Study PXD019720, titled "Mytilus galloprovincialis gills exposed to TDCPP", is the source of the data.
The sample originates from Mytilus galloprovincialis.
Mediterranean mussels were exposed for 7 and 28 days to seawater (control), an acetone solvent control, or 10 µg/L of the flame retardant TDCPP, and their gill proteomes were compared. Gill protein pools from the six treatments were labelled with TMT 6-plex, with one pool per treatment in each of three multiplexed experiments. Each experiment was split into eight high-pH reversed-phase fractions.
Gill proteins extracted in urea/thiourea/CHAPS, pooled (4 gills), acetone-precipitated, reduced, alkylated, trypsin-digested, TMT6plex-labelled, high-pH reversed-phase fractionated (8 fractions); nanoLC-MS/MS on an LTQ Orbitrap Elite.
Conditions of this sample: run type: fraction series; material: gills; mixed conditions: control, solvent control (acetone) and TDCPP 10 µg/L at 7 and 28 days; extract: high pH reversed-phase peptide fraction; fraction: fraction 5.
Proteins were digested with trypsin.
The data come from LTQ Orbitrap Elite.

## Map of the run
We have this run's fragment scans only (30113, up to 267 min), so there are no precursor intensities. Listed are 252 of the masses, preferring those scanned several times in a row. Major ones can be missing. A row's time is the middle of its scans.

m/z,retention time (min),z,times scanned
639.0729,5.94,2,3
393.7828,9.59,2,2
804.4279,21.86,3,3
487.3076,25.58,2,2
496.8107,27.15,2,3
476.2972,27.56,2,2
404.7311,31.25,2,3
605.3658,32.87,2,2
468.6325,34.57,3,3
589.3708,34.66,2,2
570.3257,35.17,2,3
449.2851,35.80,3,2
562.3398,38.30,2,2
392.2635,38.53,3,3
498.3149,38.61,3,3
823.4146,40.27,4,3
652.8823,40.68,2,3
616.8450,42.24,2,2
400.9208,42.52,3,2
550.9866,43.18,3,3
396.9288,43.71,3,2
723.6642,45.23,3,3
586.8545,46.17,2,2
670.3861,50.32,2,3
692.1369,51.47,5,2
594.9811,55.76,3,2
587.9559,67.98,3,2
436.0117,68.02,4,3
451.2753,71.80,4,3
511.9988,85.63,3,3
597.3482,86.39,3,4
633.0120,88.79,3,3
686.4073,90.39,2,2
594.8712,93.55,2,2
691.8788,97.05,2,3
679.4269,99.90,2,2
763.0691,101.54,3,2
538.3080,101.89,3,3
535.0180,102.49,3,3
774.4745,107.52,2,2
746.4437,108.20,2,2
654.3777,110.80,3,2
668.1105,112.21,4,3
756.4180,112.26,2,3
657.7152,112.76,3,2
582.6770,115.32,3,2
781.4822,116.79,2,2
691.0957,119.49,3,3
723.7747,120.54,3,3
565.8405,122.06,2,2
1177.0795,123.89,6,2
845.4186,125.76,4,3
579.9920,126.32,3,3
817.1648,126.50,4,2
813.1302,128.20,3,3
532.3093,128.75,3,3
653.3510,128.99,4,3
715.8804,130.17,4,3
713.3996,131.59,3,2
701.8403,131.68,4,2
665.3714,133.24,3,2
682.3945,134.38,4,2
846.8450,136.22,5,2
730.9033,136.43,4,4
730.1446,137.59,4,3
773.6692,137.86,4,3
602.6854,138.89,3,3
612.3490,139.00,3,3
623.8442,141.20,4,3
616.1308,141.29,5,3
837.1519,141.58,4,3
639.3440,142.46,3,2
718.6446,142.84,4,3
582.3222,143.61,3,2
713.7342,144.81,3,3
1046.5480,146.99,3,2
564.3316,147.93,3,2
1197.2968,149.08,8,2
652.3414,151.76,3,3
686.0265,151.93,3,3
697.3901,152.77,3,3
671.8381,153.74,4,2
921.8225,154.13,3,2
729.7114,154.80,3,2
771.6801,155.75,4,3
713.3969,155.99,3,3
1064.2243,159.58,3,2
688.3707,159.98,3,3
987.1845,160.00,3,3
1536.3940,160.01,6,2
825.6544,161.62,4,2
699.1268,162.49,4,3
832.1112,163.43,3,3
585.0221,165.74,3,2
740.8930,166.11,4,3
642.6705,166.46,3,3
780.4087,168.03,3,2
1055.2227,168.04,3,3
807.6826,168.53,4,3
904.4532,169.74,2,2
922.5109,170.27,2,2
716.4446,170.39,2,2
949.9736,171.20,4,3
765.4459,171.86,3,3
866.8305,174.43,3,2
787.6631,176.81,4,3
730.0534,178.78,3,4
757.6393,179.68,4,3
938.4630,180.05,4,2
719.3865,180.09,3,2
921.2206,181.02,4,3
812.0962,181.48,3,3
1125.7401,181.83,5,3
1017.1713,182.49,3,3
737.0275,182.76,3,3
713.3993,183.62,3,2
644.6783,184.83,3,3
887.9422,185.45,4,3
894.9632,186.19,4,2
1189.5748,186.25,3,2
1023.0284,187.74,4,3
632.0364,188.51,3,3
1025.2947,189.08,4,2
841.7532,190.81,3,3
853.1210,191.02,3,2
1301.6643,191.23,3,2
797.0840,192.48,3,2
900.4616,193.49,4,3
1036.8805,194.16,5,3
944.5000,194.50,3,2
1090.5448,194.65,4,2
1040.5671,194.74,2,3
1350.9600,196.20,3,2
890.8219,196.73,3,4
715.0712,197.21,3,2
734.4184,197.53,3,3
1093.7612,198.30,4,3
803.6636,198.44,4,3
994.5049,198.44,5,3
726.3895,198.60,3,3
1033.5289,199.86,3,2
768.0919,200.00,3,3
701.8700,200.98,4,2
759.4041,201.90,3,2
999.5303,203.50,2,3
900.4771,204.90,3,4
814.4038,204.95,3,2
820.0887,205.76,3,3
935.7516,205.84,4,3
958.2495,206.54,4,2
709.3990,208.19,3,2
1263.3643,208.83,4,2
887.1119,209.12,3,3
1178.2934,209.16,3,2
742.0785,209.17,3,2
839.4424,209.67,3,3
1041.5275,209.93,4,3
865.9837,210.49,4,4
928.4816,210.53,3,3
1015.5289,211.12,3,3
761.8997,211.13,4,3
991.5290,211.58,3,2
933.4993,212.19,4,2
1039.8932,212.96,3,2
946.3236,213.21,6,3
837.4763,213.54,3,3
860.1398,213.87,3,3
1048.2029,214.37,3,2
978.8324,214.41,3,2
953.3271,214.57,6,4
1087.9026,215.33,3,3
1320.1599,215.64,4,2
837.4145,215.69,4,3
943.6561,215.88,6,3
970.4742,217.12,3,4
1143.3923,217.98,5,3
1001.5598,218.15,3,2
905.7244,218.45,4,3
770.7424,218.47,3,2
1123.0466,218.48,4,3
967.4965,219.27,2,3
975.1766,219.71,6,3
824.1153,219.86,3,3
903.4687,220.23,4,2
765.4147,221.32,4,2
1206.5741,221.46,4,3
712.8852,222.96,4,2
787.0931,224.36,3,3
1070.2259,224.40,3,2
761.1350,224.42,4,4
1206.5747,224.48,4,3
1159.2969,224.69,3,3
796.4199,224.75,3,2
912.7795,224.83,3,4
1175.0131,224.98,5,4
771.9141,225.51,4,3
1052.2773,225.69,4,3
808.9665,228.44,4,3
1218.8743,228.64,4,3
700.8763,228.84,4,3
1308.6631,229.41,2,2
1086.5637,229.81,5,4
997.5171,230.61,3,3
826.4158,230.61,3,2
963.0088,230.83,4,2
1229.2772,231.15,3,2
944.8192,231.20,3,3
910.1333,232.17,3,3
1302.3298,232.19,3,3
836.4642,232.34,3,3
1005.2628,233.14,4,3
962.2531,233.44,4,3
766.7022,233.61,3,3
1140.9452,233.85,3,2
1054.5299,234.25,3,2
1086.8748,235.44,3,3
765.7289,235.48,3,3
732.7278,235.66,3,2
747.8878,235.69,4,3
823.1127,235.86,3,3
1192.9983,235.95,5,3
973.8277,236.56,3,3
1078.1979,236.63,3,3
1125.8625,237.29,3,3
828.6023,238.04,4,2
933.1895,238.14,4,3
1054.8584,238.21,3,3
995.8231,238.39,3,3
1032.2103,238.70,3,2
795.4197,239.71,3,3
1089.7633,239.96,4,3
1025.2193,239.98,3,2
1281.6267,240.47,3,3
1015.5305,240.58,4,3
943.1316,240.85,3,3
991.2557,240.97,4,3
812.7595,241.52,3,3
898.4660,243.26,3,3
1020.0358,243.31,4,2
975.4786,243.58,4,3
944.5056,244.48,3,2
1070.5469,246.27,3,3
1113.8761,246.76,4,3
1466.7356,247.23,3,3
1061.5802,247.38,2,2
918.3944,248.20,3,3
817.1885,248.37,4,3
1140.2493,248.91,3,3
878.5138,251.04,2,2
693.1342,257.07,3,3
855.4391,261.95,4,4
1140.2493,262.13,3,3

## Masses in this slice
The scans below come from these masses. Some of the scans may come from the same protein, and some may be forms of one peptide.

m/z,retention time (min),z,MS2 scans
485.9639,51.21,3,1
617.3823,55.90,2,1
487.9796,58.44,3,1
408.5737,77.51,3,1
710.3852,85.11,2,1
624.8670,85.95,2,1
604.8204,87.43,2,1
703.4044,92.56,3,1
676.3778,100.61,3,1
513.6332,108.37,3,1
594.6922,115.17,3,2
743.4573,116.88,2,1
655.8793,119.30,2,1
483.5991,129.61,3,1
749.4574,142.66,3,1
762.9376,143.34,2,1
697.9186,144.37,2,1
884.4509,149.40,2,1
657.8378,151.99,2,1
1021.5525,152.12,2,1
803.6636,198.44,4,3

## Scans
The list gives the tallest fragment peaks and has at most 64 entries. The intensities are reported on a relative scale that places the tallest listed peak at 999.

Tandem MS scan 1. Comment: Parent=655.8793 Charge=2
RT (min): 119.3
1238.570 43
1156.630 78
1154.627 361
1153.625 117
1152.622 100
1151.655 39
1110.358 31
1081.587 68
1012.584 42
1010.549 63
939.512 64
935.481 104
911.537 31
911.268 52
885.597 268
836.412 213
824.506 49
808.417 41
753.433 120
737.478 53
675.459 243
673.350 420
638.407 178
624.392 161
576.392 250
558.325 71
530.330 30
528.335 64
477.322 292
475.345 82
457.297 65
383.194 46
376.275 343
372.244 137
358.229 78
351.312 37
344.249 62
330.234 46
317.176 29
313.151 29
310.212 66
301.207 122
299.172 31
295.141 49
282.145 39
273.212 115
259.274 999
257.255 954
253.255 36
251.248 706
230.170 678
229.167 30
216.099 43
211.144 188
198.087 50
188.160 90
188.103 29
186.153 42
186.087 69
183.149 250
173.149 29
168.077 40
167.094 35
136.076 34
Putative IDs:
1. QGLTSSLFTK(tmt), probability 90%
Protein: aldehyde dehydrogenase (NAD(+)) (MGAL_10B008825, A0A8B6G8I1)
Assignments: 376.275 (y1), 477.322 (y2), 624.392 (y3), 737.478 (y4), 824.506 (y5), 911.537 (y6), 1012.584 (y7), 186.087 (b2), 299.172 (b3), 935.481 (b9), 168.077 (b2-H2O), 282.145 (b3-NH3), 383.194 (b4-NH3), 230.170 (cleaved tag)

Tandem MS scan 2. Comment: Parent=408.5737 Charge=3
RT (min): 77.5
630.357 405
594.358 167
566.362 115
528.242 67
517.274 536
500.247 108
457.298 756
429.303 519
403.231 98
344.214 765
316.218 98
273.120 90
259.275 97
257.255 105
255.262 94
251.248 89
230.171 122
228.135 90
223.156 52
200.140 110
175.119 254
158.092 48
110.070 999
Putative IDs:
1. (tmt)-NLHINLDR, probability 99%
Protein: RNA-binding protein 8A (MGAL_10B084074, A0A8B6DT66)
Assignments: 175.119 (y1), 403.231 (y3), 517.274 (y4), 630.357 (y5), 344.214 (b1), 457.298 (b2), 594.358 (b3), 158.092 (y1-NH3), 273.120 (y2-NH3), 500.247 (y4-NH3), 316.218 (a1), 429.303 (a2), 566.362 (a3), 200.140 (int IN-CO), 228.135 (int IN), 110.070 (Imm-H), 230.171 (cleaved tag)

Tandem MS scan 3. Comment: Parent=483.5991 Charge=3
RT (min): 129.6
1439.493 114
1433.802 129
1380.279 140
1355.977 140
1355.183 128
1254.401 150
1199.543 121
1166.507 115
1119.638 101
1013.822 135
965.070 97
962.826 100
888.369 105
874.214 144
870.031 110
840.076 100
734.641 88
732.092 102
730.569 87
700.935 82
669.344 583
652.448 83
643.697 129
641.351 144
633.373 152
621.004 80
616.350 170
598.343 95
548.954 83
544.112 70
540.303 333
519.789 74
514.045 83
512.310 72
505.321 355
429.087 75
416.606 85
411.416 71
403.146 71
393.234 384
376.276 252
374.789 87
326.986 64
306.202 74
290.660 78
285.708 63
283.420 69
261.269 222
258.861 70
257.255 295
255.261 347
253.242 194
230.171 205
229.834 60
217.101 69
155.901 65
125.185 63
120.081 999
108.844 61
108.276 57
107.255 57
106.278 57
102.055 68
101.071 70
Putative IDs:
1. (tmt)-YFEFQEK(tmt), probability 99%
Protein: Arp2/3 complex 34 kDa subunit (MGAL_10B049048, A0A8B6CTE1)
Assignments: 376.276 (y1), 505.321 (y2), 633.373 (y3), 393.234 (b1), 540.303 (b2), 669.344 (b3), 616.350 (y3-NH3), 512.310 (a2), 641.351 (a3), 101.071 (Imm-Q), 102.055 (Imm-E), 120.081 (Imm-F), 230.171 (cleaved tag)

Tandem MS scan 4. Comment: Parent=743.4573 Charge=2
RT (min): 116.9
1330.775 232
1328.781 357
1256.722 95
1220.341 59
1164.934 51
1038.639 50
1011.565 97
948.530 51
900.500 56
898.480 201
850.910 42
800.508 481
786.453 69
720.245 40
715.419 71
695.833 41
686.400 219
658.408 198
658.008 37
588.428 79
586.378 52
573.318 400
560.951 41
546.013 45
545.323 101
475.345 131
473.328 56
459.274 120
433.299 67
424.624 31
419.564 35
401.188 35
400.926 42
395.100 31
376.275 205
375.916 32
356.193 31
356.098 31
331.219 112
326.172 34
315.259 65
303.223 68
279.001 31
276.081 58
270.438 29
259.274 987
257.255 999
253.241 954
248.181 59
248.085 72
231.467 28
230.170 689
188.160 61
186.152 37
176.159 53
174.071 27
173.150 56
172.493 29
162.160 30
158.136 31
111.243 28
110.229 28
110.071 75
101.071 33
Putative IDs:
1. (tmt)-TQNLPDIVK(tmt), probability 90%
Protein: C-1-tetrahydrofolate synthase, cytoplasmic (MGAL_10B025990, A0A8B6GBK5)
Assignments: 376.275 (y1), 475.345 (y2), 588.428 (y3), 800.508 (y5), 331.219 (b1), 459.274 (b2), 573.318 (b3), 686.400 (b4), 898.480 (b6), 1011.565 (b7), 303.223 (a1), 545.323 (a3), 658.408 (a4), 326.172 (int LPD), 356.193 (int QNL), 101.071 (Imm-Q), 230.170 (cleaved tag)

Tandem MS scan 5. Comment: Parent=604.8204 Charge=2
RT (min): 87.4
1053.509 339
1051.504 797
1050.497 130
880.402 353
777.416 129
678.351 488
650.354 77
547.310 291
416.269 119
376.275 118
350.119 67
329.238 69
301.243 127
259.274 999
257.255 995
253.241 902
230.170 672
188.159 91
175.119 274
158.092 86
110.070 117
Putative IDs:
1. (tmt)-VSMMVQER, probability 99%
Protein: aldehyde dehydrogenase (NAD(+)) (MGAL_10B063889, A0A8B6H615)
Assignments: 175.119 (y1), 880.402 (y7), 329.238 (b1), 416.269 (b2), 547.310 (b3), 678.351 (b4), 777.416 (b5), 158.092 (y1-NH3), 301.243 (a1), 650.354 (a4), 350.119 (int SMM), 230.170 (cleaved tag)

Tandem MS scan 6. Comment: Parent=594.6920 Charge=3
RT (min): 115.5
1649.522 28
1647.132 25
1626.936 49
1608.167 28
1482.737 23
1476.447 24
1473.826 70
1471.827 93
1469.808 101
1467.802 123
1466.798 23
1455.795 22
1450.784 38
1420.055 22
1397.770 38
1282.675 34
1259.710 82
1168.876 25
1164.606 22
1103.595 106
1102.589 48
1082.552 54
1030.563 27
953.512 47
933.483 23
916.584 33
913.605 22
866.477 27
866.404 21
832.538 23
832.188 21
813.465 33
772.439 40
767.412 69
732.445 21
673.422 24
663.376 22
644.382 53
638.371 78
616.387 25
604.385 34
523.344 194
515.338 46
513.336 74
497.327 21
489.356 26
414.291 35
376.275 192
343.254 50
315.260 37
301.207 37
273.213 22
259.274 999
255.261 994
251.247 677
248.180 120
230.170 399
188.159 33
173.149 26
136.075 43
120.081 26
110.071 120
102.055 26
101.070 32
Putative IDs:
1. (tmt)-LK(tmt)ESVEDFK(tmt), probability 90%
Protein: Uncharacterized protein (MGAL_10B018132, A0A8B6GAU2)
Assignments: 376.275 (y1), 523.344 (y2), 638.371 (y3), 767.412 (y4), 866.477 (y5), 953.512 (y6), 1082.552 (y7), 343.254 (b1), 916.584 (b4), 315.260 (a1), 102.055 (Imm-E), 120.081 (Imm-F), 230.170 (cleaved tag)

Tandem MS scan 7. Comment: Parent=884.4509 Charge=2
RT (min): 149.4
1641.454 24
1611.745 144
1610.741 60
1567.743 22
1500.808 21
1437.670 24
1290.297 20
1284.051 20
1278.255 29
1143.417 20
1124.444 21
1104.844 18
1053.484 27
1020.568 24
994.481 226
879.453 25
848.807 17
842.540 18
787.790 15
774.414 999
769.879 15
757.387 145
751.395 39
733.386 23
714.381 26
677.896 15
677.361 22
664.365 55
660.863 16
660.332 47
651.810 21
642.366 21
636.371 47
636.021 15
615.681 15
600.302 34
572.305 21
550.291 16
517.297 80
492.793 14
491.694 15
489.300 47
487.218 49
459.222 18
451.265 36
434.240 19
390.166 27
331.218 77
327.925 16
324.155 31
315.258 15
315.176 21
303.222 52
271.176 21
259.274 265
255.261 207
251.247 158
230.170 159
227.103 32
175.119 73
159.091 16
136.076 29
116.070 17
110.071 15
Putative IDs:
1. (tmt)-TWFSQDPPEYIR, probability 99%
Protein: Uncharacterized protein (MGAL_10B018132, A0A8B6GAU2)
Assignments: 175.119 (y1), 451.265 (y3), 677.361 (y5), 774.414 (y6), 1437.670 (y11), 331.218 (b1), 517.297 (b2), 664.365 (b3), 751.395 (b4), 879.453 (b5), 994.481 (b6), 271.176 (y2-NH3), 434.240 (y3-NH3), 660.332 (y5-NH3), 757.387 (y6-NH3), 733.386 (b4-H2O), 303.222 (a1), 489.300 (a2), 636.371 (a3), 227.103 (int PE), 324.155 (int PPE), 390.166 (int PEY), 487.218 (int PPEY), 600.302 (int PPEYI), 136.076 (Imm-Y), 159.091 (Imm-W), 230.170 (cleaved tag)

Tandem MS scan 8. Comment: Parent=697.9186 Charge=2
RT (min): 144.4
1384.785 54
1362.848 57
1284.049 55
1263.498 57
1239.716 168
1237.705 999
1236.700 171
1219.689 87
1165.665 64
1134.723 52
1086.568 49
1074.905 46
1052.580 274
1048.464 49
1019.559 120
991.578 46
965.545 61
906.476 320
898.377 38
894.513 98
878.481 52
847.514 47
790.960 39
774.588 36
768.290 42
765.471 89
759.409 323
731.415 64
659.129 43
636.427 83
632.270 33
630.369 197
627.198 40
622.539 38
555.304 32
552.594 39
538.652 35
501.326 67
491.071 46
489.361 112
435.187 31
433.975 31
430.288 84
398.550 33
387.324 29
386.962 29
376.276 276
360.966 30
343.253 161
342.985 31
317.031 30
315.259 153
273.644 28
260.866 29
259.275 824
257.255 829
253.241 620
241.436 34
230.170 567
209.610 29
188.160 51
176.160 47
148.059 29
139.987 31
Putative IDs:
1. (tmt)-LSAEEFLK(tmt), probability 99%
Protein: Actin-related protein 2/3 complex subunit 4 (MGAL_10B047496, A0A8B6DGJ7)
Assignments: 376.276 (y1), 489.361 (y2), 636.427 (y3), 765.471 (y4), 894.513 (y5), 965.545 (y6), 1052.580 (y7), 343.253 (b1), 430.288 (b2), 501.326 (b3), 630.369 (b4), 759.409 (b5), 906.476 (b6), 1019.559 (b7), 315.259 (a1), 731.415 (a5), 878.481 (a6), 230.170 (cleaved tag)

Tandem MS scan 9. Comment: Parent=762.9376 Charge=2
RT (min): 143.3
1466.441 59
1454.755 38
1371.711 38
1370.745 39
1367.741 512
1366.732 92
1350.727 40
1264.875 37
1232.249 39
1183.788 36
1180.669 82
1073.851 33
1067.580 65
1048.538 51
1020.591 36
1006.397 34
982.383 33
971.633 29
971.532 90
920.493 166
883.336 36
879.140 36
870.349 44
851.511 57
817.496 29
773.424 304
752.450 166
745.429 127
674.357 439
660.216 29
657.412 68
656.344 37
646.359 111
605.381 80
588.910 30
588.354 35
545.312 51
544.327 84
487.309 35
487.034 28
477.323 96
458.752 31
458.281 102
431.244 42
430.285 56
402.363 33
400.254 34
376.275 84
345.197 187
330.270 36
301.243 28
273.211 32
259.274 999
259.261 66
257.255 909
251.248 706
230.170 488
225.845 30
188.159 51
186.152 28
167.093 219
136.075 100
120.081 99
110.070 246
Putative IDs:
1. (tmt)-DLSEVFQTK(tmt), probability 99%
Protein: Echinoderm microtubule-associated protein-like 6 (MGAL_10B049191, A0A8B6BJR3)
Assignments: 376.275 (y1), 477.323 (y2), 605.381 (y3), 752.450 (y4), 851.511 (y5), 1180.669 (y8), 345.197 (b1), 458.281 (b2), 545.312 (b3), 674.357 (b4), 773.424 (b5), 920.493 (b6), 588.354 (y3-NH3), 656.344 (b4-H2O), 430.285 (a2), 646.359 (a4), 745.429 (a5), 120.081 (Imm-F), 230.170 (cleaved tag)

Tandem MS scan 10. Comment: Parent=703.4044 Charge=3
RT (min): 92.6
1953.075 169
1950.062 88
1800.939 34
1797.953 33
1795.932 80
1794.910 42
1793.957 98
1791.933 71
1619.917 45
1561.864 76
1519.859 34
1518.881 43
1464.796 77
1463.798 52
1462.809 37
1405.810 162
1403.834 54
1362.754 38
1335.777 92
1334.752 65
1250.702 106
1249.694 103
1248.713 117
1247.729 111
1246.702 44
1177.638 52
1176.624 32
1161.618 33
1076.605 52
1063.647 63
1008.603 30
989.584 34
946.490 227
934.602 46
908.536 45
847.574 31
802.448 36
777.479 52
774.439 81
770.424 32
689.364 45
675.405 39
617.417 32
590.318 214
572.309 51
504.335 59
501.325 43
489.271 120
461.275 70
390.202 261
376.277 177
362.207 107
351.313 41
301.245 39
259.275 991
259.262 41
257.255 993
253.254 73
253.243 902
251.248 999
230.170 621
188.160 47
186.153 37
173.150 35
Putative IDs:
1. (tmt)-C(cam)VTIAGDVESNK(tmt)K(tmt), probability 99%
Protein: RNA-binding protein Nova (MGAL_10B056144, A0A8B6DHI6)
Assignments: 376.277 (y1), 847.574 (y3), 934.602 (y4), 1063.647 (y5), 1334.752 (y8), 1405.810 (y9), 1518.881 (y10), 1619.917 (y11), 390.202 (b1), 489.271 (b2), 590.318 (b3), 774.439 (b5), 946.490 (b7), 572.309 (b3-H2O), 362.207 (a1), 461.275 (a2), 230.170 (cleaved tag)

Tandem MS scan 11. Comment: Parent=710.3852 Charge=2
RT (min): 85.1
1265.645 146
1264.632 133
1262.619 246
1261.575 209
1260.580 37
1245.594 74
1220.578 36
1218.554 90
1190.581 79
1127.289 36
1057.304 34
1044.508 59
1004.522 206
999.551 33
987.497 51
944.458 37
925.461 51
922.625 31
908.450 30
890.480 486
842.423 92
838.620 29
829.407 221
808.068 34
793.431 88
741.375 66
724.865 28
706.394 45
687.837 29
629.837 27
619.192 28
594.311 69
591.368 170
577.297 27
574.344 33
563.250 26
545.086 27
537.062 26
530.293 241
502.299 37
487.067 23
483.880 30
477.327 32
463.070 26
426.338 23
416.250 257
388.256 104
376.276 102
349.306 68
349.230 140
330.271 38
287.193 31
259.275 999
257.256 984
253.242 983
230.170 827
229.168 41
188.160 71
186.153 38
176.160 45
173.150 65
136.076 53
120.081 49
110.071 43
Putative IDs:
1. (tmt)-WNPSDNTK(tmt), probability 99%
Protein: Echinoderm microtubule-associated protein-like 6 (MGAL_10B049191, A0A8B6BJR3)
Assignments: 376.276 (y1), 477.327 (y2), 591.368 (y3), 706.394 (y4), 793.431 (y5), 890.480 (y6), 1004.522 (y7), 416.250 (b1), 530.293 (b2), 829.407 (b5), 574.344 (y3-NH3), 987.497 (y7-NH3), 388.256 (a1), 502.299 (a2), 230.170 (cleaved tag)

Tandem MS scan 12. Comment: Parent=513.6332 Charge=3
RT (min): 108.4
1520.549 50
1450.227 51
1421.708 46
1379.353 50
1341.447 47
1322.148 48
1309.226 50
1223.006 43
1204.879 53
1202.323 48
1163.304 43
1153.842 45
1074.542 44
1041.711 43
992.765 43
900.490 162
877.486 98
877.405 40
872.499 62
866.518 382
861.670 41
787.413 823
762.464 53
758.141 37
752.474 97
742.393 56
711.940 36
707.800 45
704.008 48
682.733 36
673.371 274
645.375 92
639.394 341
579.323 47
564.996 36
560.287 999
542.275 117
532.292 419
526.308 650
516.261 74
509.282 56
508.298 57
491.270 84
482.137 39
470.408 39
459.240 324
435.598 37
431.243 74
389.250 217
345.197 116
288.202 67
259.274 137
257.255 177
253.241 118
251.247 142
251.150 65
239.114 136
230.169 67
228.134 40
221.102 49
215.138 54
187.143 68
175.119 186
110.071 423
Putative IDs:
1. (tmt)-DNTINLIHTLR, probability 99%
Protein: Arp2/3 complex 34 kDa subunit (MGAL_10B049048, A0A8B6CTE1)
Assignments: 175.119 (y1), 288.202 (y2), 389.250 (y3), 526.308 (y4), 639.394 (y5), 752.474 (y6), 866.518 (y7), 345.197 (b1), 459.240 (b2), 560.287 (b3), 673.371 (b4), 787.413 (b5), 900.490 (b6), 508.298 (y4-H2O), 509.282 (y4-NH3), 542.275 (b3-H2O), 431.243 (a2), 532.292 (a3), 645.375 (a4), 872.499 (a6), 187.143 (int TI-CO), 215.138 (int TI), 221.102 (int HT-H2O), 228.134 (int IN), 239.114 (int HT), 251.150 (int IH), 110.071 (Imm-H), 230.169 (cleaved tag)

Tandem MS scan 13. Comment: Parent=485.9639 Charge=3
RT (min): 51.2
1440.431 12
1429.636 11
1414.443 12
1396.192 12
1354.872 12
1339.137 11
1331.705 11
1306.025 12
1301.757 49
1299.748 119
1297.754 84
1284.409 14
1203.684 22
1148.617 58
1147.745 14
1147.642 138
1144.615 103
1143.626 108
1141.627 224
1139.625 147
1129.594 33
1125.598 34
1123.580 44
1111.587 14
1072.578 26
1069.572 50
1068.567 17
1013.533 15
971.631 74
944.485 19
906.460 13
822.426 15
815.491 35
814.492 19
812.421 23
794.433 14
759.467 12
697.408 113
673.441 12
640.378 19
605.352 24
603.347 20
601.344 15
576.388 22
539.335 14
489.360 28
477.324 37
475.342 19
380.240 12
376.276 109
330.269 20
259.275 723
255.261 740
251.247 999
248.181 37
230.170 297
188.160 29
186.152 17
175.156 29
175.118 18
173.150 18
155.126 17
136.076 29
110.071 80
Putative IDs:
1. (tmt)-GK(tmt)DGYTK(tmt), probability 80%
Protein: Lymphocyte cytosolic protein 2 (MGAL_10B042320, A0A8B6F2D5), if the peptide is right
Assignments: 376.276 (y1), 477.324 (y2), 640.378 (y3), 697.408 (y4), 812.421 (y5), 759.467 (b3), 380.240 (b3++), 794.433 (y5-H2O), 136.076 (Imm-Y), 230.170 (cleaved tag)

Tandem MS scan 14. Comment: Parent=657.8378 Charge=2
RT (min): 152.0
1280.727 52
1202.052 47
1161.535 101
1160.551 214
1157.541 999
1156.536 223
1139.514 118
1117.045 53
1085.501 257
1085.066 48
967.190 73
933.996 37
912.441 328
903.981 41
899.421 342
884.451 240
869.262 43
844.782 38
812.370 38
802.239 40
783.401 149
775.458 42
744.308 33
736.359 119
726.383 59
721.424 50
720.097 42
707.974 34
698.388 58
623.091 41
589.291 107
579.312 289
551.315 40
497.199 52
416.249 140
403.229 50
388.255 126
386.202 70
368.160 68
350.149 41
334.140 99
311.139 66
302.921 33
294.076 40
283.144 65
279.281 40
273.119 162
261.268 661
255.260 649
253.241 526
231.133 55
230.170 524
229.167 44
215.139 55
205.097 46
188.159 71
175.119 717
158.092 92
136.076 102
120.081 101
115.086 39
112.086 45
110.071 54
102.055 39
Putative IDs:
1. (tmt)-WYFGEIDR, probability 99%
Protein: Lymphocyte cytosolic protein 2 (MGAL_10B042320, A0A8B6F2D5)
Assignments: 175.119 (y1), 403.229 (y3), 589.291 (y5), 736.359 (y6), 899.421 (y7), 416.249 (b1), 579.312 (b2), 726.383 (b3), 783.401 (b4), 912.441 (b5), 158.092 (y1-NH3), 273.119 (y2-NH3), 386.202 (y3-NH3), 388.255 (a1), 551.315 (a2), 698.388 (a3), 884.451 (a5), 334.140 (int FGE), 368.160 (int YFG), 497.199 (int YFGE), 102.055 (Imm-E), 112.086 (Imm-R-NH3), 120.081 (Imm-F), 136.076 (Imm-Y), 230.170 (cleaved tag)

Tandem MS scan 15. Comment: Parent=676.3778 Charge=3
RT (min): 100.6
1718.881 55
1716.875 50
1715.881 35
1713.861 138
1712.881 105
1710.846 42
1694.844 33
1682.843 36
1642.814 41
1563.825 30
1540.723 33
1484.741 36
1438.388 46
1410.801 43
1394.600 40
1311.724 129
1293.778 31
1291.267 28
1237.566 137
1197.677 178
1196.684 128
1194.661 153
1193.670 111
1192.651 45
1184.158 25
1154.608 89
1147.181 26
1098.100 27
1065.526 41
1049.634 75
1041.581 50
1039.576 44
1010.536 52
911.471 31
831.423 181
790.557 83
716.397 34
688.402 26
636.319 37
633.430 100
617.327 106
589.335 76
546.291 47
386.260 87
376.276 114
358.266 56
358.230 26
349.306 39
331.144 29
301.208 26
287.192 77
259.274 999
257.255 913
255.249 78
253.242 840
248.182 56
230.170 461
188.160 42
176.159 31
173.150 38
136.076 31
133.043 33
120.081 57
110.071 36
Putative IDs:
1. (tmt)-GVC(cam)AVDFSGDGK(tmt)K(tmt), probability 99%
Protein: Echinoderm microtubule-associated protein-like 6 (MGAL_10B049191, A0A8B6BJR3)
Assignments: 376.276 (y1), 790.557 (y3), 1049.634 (y6), 1311.724 (y8), 1410.801 (y9), 287.192 (b1), 386.260 (b2), 546.291 (b3), 617.327 (b4), 716.397 (b5), 831.423 (b6), 1065.526 (b8), 1237.566 (b10), 358.266 (a2), 589.335 (a4), 688.402 (a5), 331.144 (int VC(cam)A), 120.081 (Imm-F), 133.043 (Imm-C(cam)), 230.170 (cleaved tag)

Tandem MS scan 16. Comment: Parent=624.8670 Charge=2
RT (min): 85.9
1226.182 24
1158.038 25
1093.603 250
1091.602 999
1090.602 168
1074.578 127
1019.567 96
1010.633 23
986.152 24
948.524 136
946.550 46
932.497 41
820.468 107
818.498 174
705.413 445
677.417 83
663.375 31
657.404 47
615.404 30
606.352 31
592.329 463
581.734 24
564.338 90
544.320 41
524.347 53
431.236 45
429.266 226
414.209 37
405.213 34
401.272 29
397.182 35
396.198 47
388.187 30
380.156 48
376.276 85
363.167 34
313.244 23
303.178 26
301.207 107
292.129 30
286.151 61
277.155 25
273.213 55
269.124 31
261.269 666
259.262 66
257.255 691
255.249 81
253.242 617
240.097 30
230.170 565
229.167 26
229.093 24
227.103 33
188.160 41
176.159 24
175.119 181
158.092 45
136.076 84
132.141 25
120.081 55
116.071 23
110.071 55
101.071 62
Putative IDs:
1. (tmt)-AQYLIQQR, probability 99%
Protein: RNA-binding protein Nova (MGAL_10B056144, A0A8B6DHI6)
Assignments: 175.119 (y1), 303.178 (y2), 431.236 (y3), 544.320 (y4), 657.404 (y5), 820.468 (y6), 948.524 (y7), 301.207 (b1), 429.266 (b2), 592.329 (b3), 705.413 (b4), 818.498 (b5), 946.550 (b6), 158.092 (y1-NH3), 286.151 (y2-NH3), 414.209 (y3-NH3), 273.213 (a1), 401.272 (a2), 564.338 (a3), 677.417 (a4), 405.213 (int QYL), 101.071 (Imm-Q), 136.076 (Imm-Y), 230.170 (cleaved tag)

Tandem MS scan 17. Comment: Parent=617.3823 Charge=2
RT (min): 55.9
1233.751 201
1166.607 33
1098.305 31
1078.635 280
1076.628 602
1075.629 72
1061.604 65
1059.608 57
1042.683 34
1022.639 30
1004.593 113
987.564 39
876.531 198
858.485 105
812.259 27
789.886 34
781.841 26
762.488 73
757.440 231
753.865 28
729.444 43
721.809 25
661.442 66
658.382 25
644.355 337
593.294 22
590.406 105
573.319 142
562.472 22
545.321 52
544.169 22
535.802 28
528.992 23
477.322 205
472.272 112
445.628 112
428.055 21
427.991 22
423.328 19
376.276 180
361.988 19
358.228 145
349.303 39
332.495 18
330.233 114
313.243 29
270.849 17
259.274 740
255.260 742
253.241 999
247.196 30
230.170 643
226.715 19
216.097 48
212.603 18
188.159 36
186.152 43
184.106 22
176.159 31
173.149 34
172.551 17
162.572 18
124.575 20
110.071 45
Putative IDs:
1. (tmt)-QNTAITK(tmt), probability 99%
Protein: Protein FAM183A (MGAL_10B083064, A0A8B6HMQ7)
Assignments: 376.276 (y1), 477.322 (y2), 590.406 (y3), 661.442 (y4), 762.488 (y5), 876.531 (y6), 358.228 (b1), 472.272 (b2), 573.319 (b3), 644.355 (b4), 757.440 (b5), 858.485 (b6), 330.233 (a1), 545.321 (a3), 729.444 (a5), 1233.751 (p), 230.170 (cleaved tag)

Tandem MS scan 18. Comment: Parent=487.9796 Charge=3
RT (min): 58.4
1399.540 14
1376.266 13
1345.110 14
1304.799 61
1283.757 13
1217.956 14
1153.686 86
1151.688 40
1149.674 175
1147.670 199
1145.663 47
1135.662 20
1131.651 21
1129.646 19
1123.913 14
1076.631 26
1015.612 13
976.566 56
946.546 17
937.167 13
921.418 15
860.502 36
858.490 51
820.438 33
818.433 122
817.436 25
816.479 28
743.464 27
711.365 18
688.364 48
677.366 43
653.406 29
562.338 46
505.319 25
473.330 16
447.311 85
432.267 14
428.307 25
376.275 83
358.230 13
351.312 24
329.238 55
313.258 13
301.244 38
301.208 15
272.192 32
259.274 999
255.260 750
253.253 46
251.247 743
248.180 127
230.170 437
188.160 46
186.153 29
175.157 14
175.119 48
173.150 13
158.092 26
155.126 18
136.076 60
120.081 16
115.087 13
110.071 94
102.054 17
Putative IDs:
1. (tmt)-VVK(tmt)DDAK(tmt), probability 90%
Protein: Uncharacterized protein (MGAL_10B018132, A0A8B6GAU2)
Assignments: 376.275 (y1), 447.311 (y2), 562.338 (y3), 677.366 (y4), 329.238 (b1), 428.307 (b2), 1015.612 (b5), 301.244 (a1), 230.170 (cleaved tag)

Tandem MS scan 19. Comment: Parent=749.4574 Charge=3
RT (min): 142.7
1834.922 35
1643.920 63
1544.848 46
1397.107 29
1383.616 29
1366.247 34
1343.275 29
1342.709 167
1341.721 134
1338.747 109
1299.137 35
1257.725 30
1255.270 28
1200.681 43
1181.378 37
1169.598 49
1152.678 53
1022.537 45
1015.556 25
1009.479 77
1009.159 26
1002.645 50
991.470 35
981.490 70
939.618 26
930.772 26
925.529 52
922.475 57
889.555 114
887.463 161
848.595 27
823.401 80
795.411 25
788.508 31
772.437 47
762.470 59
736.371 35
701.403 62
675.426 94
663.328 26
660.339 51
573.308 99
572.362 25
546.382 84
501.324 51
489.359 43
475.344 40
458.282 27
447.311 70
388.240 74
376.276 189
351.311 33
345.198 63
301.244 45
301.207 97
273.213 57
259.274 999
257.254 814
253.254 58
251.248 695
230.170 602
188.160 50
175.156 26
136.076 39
Putative IDs:
1. (tmt)-ASLAEADK(tmt)ITLEVAK(tmt), probability 99%
Protein: H(+)-transporting two-sector ATPase (MGAL_10B024598, A0A8B6EUI4)
Assignments: 376.276 (y1), 447.311 (y2), 546.382 (y3), 675.426 (y4), 788.508 (y5), 889.555 (y6), 1002.645 (y7), 301.207 (b1), 388.240 (b2), 501.324 (b3), 572.362 (b4), 701.403 (b5), 772.437 (b6), 887.463 (b7), 273.213 (a1), 230.170 (cleaved tag)

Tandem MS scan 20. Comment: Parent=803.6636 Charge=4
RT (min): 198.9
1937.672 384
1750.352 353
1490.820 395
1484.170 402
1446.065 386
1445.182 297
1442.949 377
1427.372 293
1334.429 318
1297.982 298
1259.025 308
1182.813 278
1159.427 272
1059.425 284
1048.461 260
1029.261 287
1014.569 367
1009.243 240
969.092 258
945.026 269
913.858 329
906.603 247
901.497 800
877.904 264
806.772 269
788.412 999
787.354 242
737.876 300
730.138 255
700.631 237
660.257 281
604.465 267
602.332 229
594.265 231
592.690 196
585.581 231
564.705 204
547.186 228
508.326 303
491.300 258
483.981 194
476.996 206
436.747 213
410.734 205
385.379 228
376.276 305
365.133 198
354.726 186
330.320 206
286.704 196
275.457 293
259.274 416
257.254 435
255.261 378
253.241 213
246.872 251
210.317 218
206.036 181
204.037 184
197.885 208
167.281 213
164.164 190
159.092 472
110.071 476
Putative IDs:
1. (tmt)-SVEGWILFVTGVHEEAQEDDIHDK(tmt), probability 90%
Protein: RNA-binding protein 8A (MGAL_10B084074, A0A8B6DT66)
Assignments: 376.276 (y1), 491.300 (y2), 602.332 (b4), 788.412 (b5), 901.497 (b6), 1014.569 (b7), 110.071 (Imm-H), 159.092 (Imm-W)

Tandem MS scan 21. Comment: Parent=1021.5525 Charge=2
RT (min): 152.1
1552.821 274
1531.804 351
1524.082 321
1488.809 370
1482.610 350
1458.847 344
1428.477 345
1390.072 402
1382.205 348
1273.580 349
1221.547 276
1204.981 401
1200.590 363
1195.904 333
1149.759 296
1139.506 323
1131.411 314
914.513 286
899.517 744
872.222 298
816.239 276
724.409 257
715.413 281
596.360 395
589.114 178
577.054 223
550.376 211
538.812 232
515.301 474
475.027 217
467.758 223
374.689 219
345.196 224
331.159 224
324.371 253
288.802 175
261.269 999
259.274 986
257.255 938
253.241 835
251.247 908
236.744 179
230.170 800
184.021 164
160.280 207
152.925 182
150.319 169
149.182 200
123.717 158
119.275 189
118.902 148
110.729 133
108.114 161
Putative IDs:
1. (tmt)-DLGLSAQNN(deam)GVFYGK(tmt), probability 55%
Protein: aldehyde dehydrogenase (NAD(+)) (MGAL_10B063889, A0A8B6H615), if the peptide is right
Assignments: 596.360 (y3), 899.517 (y6), 345.196 (b1), 515.301 (b3), 715.413 (b5), 914.513 (b7), 1200.590 (b10), 230.170 (cleaved tag)

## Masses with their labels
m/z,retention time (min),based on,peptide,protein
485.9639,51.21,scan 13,(tmt)-GK(tmt)DGYTK(tmt) (uncertain),"Lymphocyte cytosolic protein 2 (A0A8B6F2D5), if the peptide is right"
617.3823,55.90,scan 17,(tmt)-QNTAITK(tmt),Protein FAM183A (A0A8B6HMQ7)
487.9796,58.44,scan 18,(tmt)-VVK(tmt)DDAK(tmt),Uncharacterized protein (A0A8B6GAU2)
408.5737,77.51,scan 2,(tmt)-NLHINLDR,RNA-binding protein 8A (A0A8B6DT66)
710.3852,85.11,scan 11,(tmt)-WNPSDNTK(tmt),Echinoderm microtubule-associated protein-like 6 (A0A8B6BJR3)
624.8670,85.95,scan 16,(tmt)-AQYLIQQR,RNA-binding protein Nova (A0A8B6DHI6)
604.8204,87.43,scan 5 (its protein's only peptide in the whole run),(tmt)-VSMMVQER,aldehyde dehydrogenase (NAD(+)) (A0A8B6H615) (rests on one peptide)
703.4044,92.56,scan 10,(tmt)-C(cam)VTIAGDVESNK(tmt)K(tmt),RNA-binding protein Nova (A0A8B6DHI6)
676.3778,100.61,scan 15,(tmt)-GVC(cam)AVDFSGDGK(tmt)K(tmt),Echinoderm microtubule-associated protein-like 6 (A0A8B6BJR3)
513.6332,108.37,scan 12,(tmt)-DNTINLIHTLR,Arp2/3 complex 34 kDa subunit (A0A8B6CTE1)
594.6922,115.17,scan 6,(tmt)-LK(tmt)ESVEDFK(tmt),Uncharacterized protein (A0A8B6GAU2)
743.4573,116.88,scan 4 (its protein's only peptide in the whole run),(tmt)-TQNLPDIVK(tmt),"C-1-tetrahydrofolate synthase, cytoplasmic (A0A8B6GBK5) (rests on one peptide)"
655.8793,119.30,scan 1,QGLTSSLFTK(tmt),aldehyde dehydrogenase (NAD(+)) (A0A8B6G8I1)
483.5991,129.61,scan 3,(tmt)-YFEFQEK(tmt),Arp2/3 complex 34 kDa subunit (A0A8B6CTE1)
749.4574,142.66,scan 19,(tmt)-ASLAEADK(tmt)ITLEVAK(tmt),H(+)-transporting two-sector ATPase (A0A8B6EUI4)
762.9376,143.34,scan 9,(tmt)-DLSEVFQTK(tmt),Echinoderm microtubule-associated protein-like 6 (A0A8B6BJR3)
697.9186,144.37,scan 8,(tmt)-LSAEEFLK(tmt),Actin-related protein 2/3 complex subunit 4 (A0A8B6DGJ7)
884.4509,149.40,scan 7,(tmt)-TWFSQDPPEYIR,Uncharacterized protein (A0A8B6GAU2)
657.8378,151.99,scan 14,(tmt)-WYFGEIDR,Lymphocyte cytosolic protein 2 (A0A8B6F2D5)
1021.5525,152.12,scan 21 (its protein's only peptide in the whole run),(tmt)-DLGLSAQNN(deam)GVFYGK(tmt) (uncertain),"aldehyde dehydrogenase (NAD(+)) (A0A8B6H615), if the peptide is right (rests on one peptide)"
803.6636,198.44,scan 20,(tmt)-SVEGWILFVTGVHEEAQEDDIHDK(tmt),RNA-binding protein 8A (A0A8B6DT66)

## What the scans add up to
- Scans 2 and 20: 2 peptides of RNA-binding protein 8A (MGAL_10B084074, A0A8B6DT66). These scans cover residues 70-93 and 102-109 of its 170 residues.
- Scans 3 and 12: 2 peptides of Arp2/3 complex 34 kDa subunit (MGAL_10B049048, A0A8B6CTE1). These scans cover residues 128-134 and 238-248 of its 299 residues.
- Scans 6, 7 and 18: 3 peptides of Uncharacterized protein (MGAL_10B018132, A0A8B6GAU2). These scans cover residues 16-22, 270-281 and 402-410 of its 457 residues.
- Scans 9, 11 and 15: 3 peptides of Echinoderm microtubule-associated protein-like 6 (MGAL_10B049191, A0A8B6BJR3). These scans cover residues 278-286, 651-663 and 701-708 of its 1720 residues.
- Scans 10 and 16: 2 peptides of RNA-binding protein Nova (MGAL_10B056144, A0A8B6DHI6). These scans cover residues 186-198 and 583-590 of its 604 residues.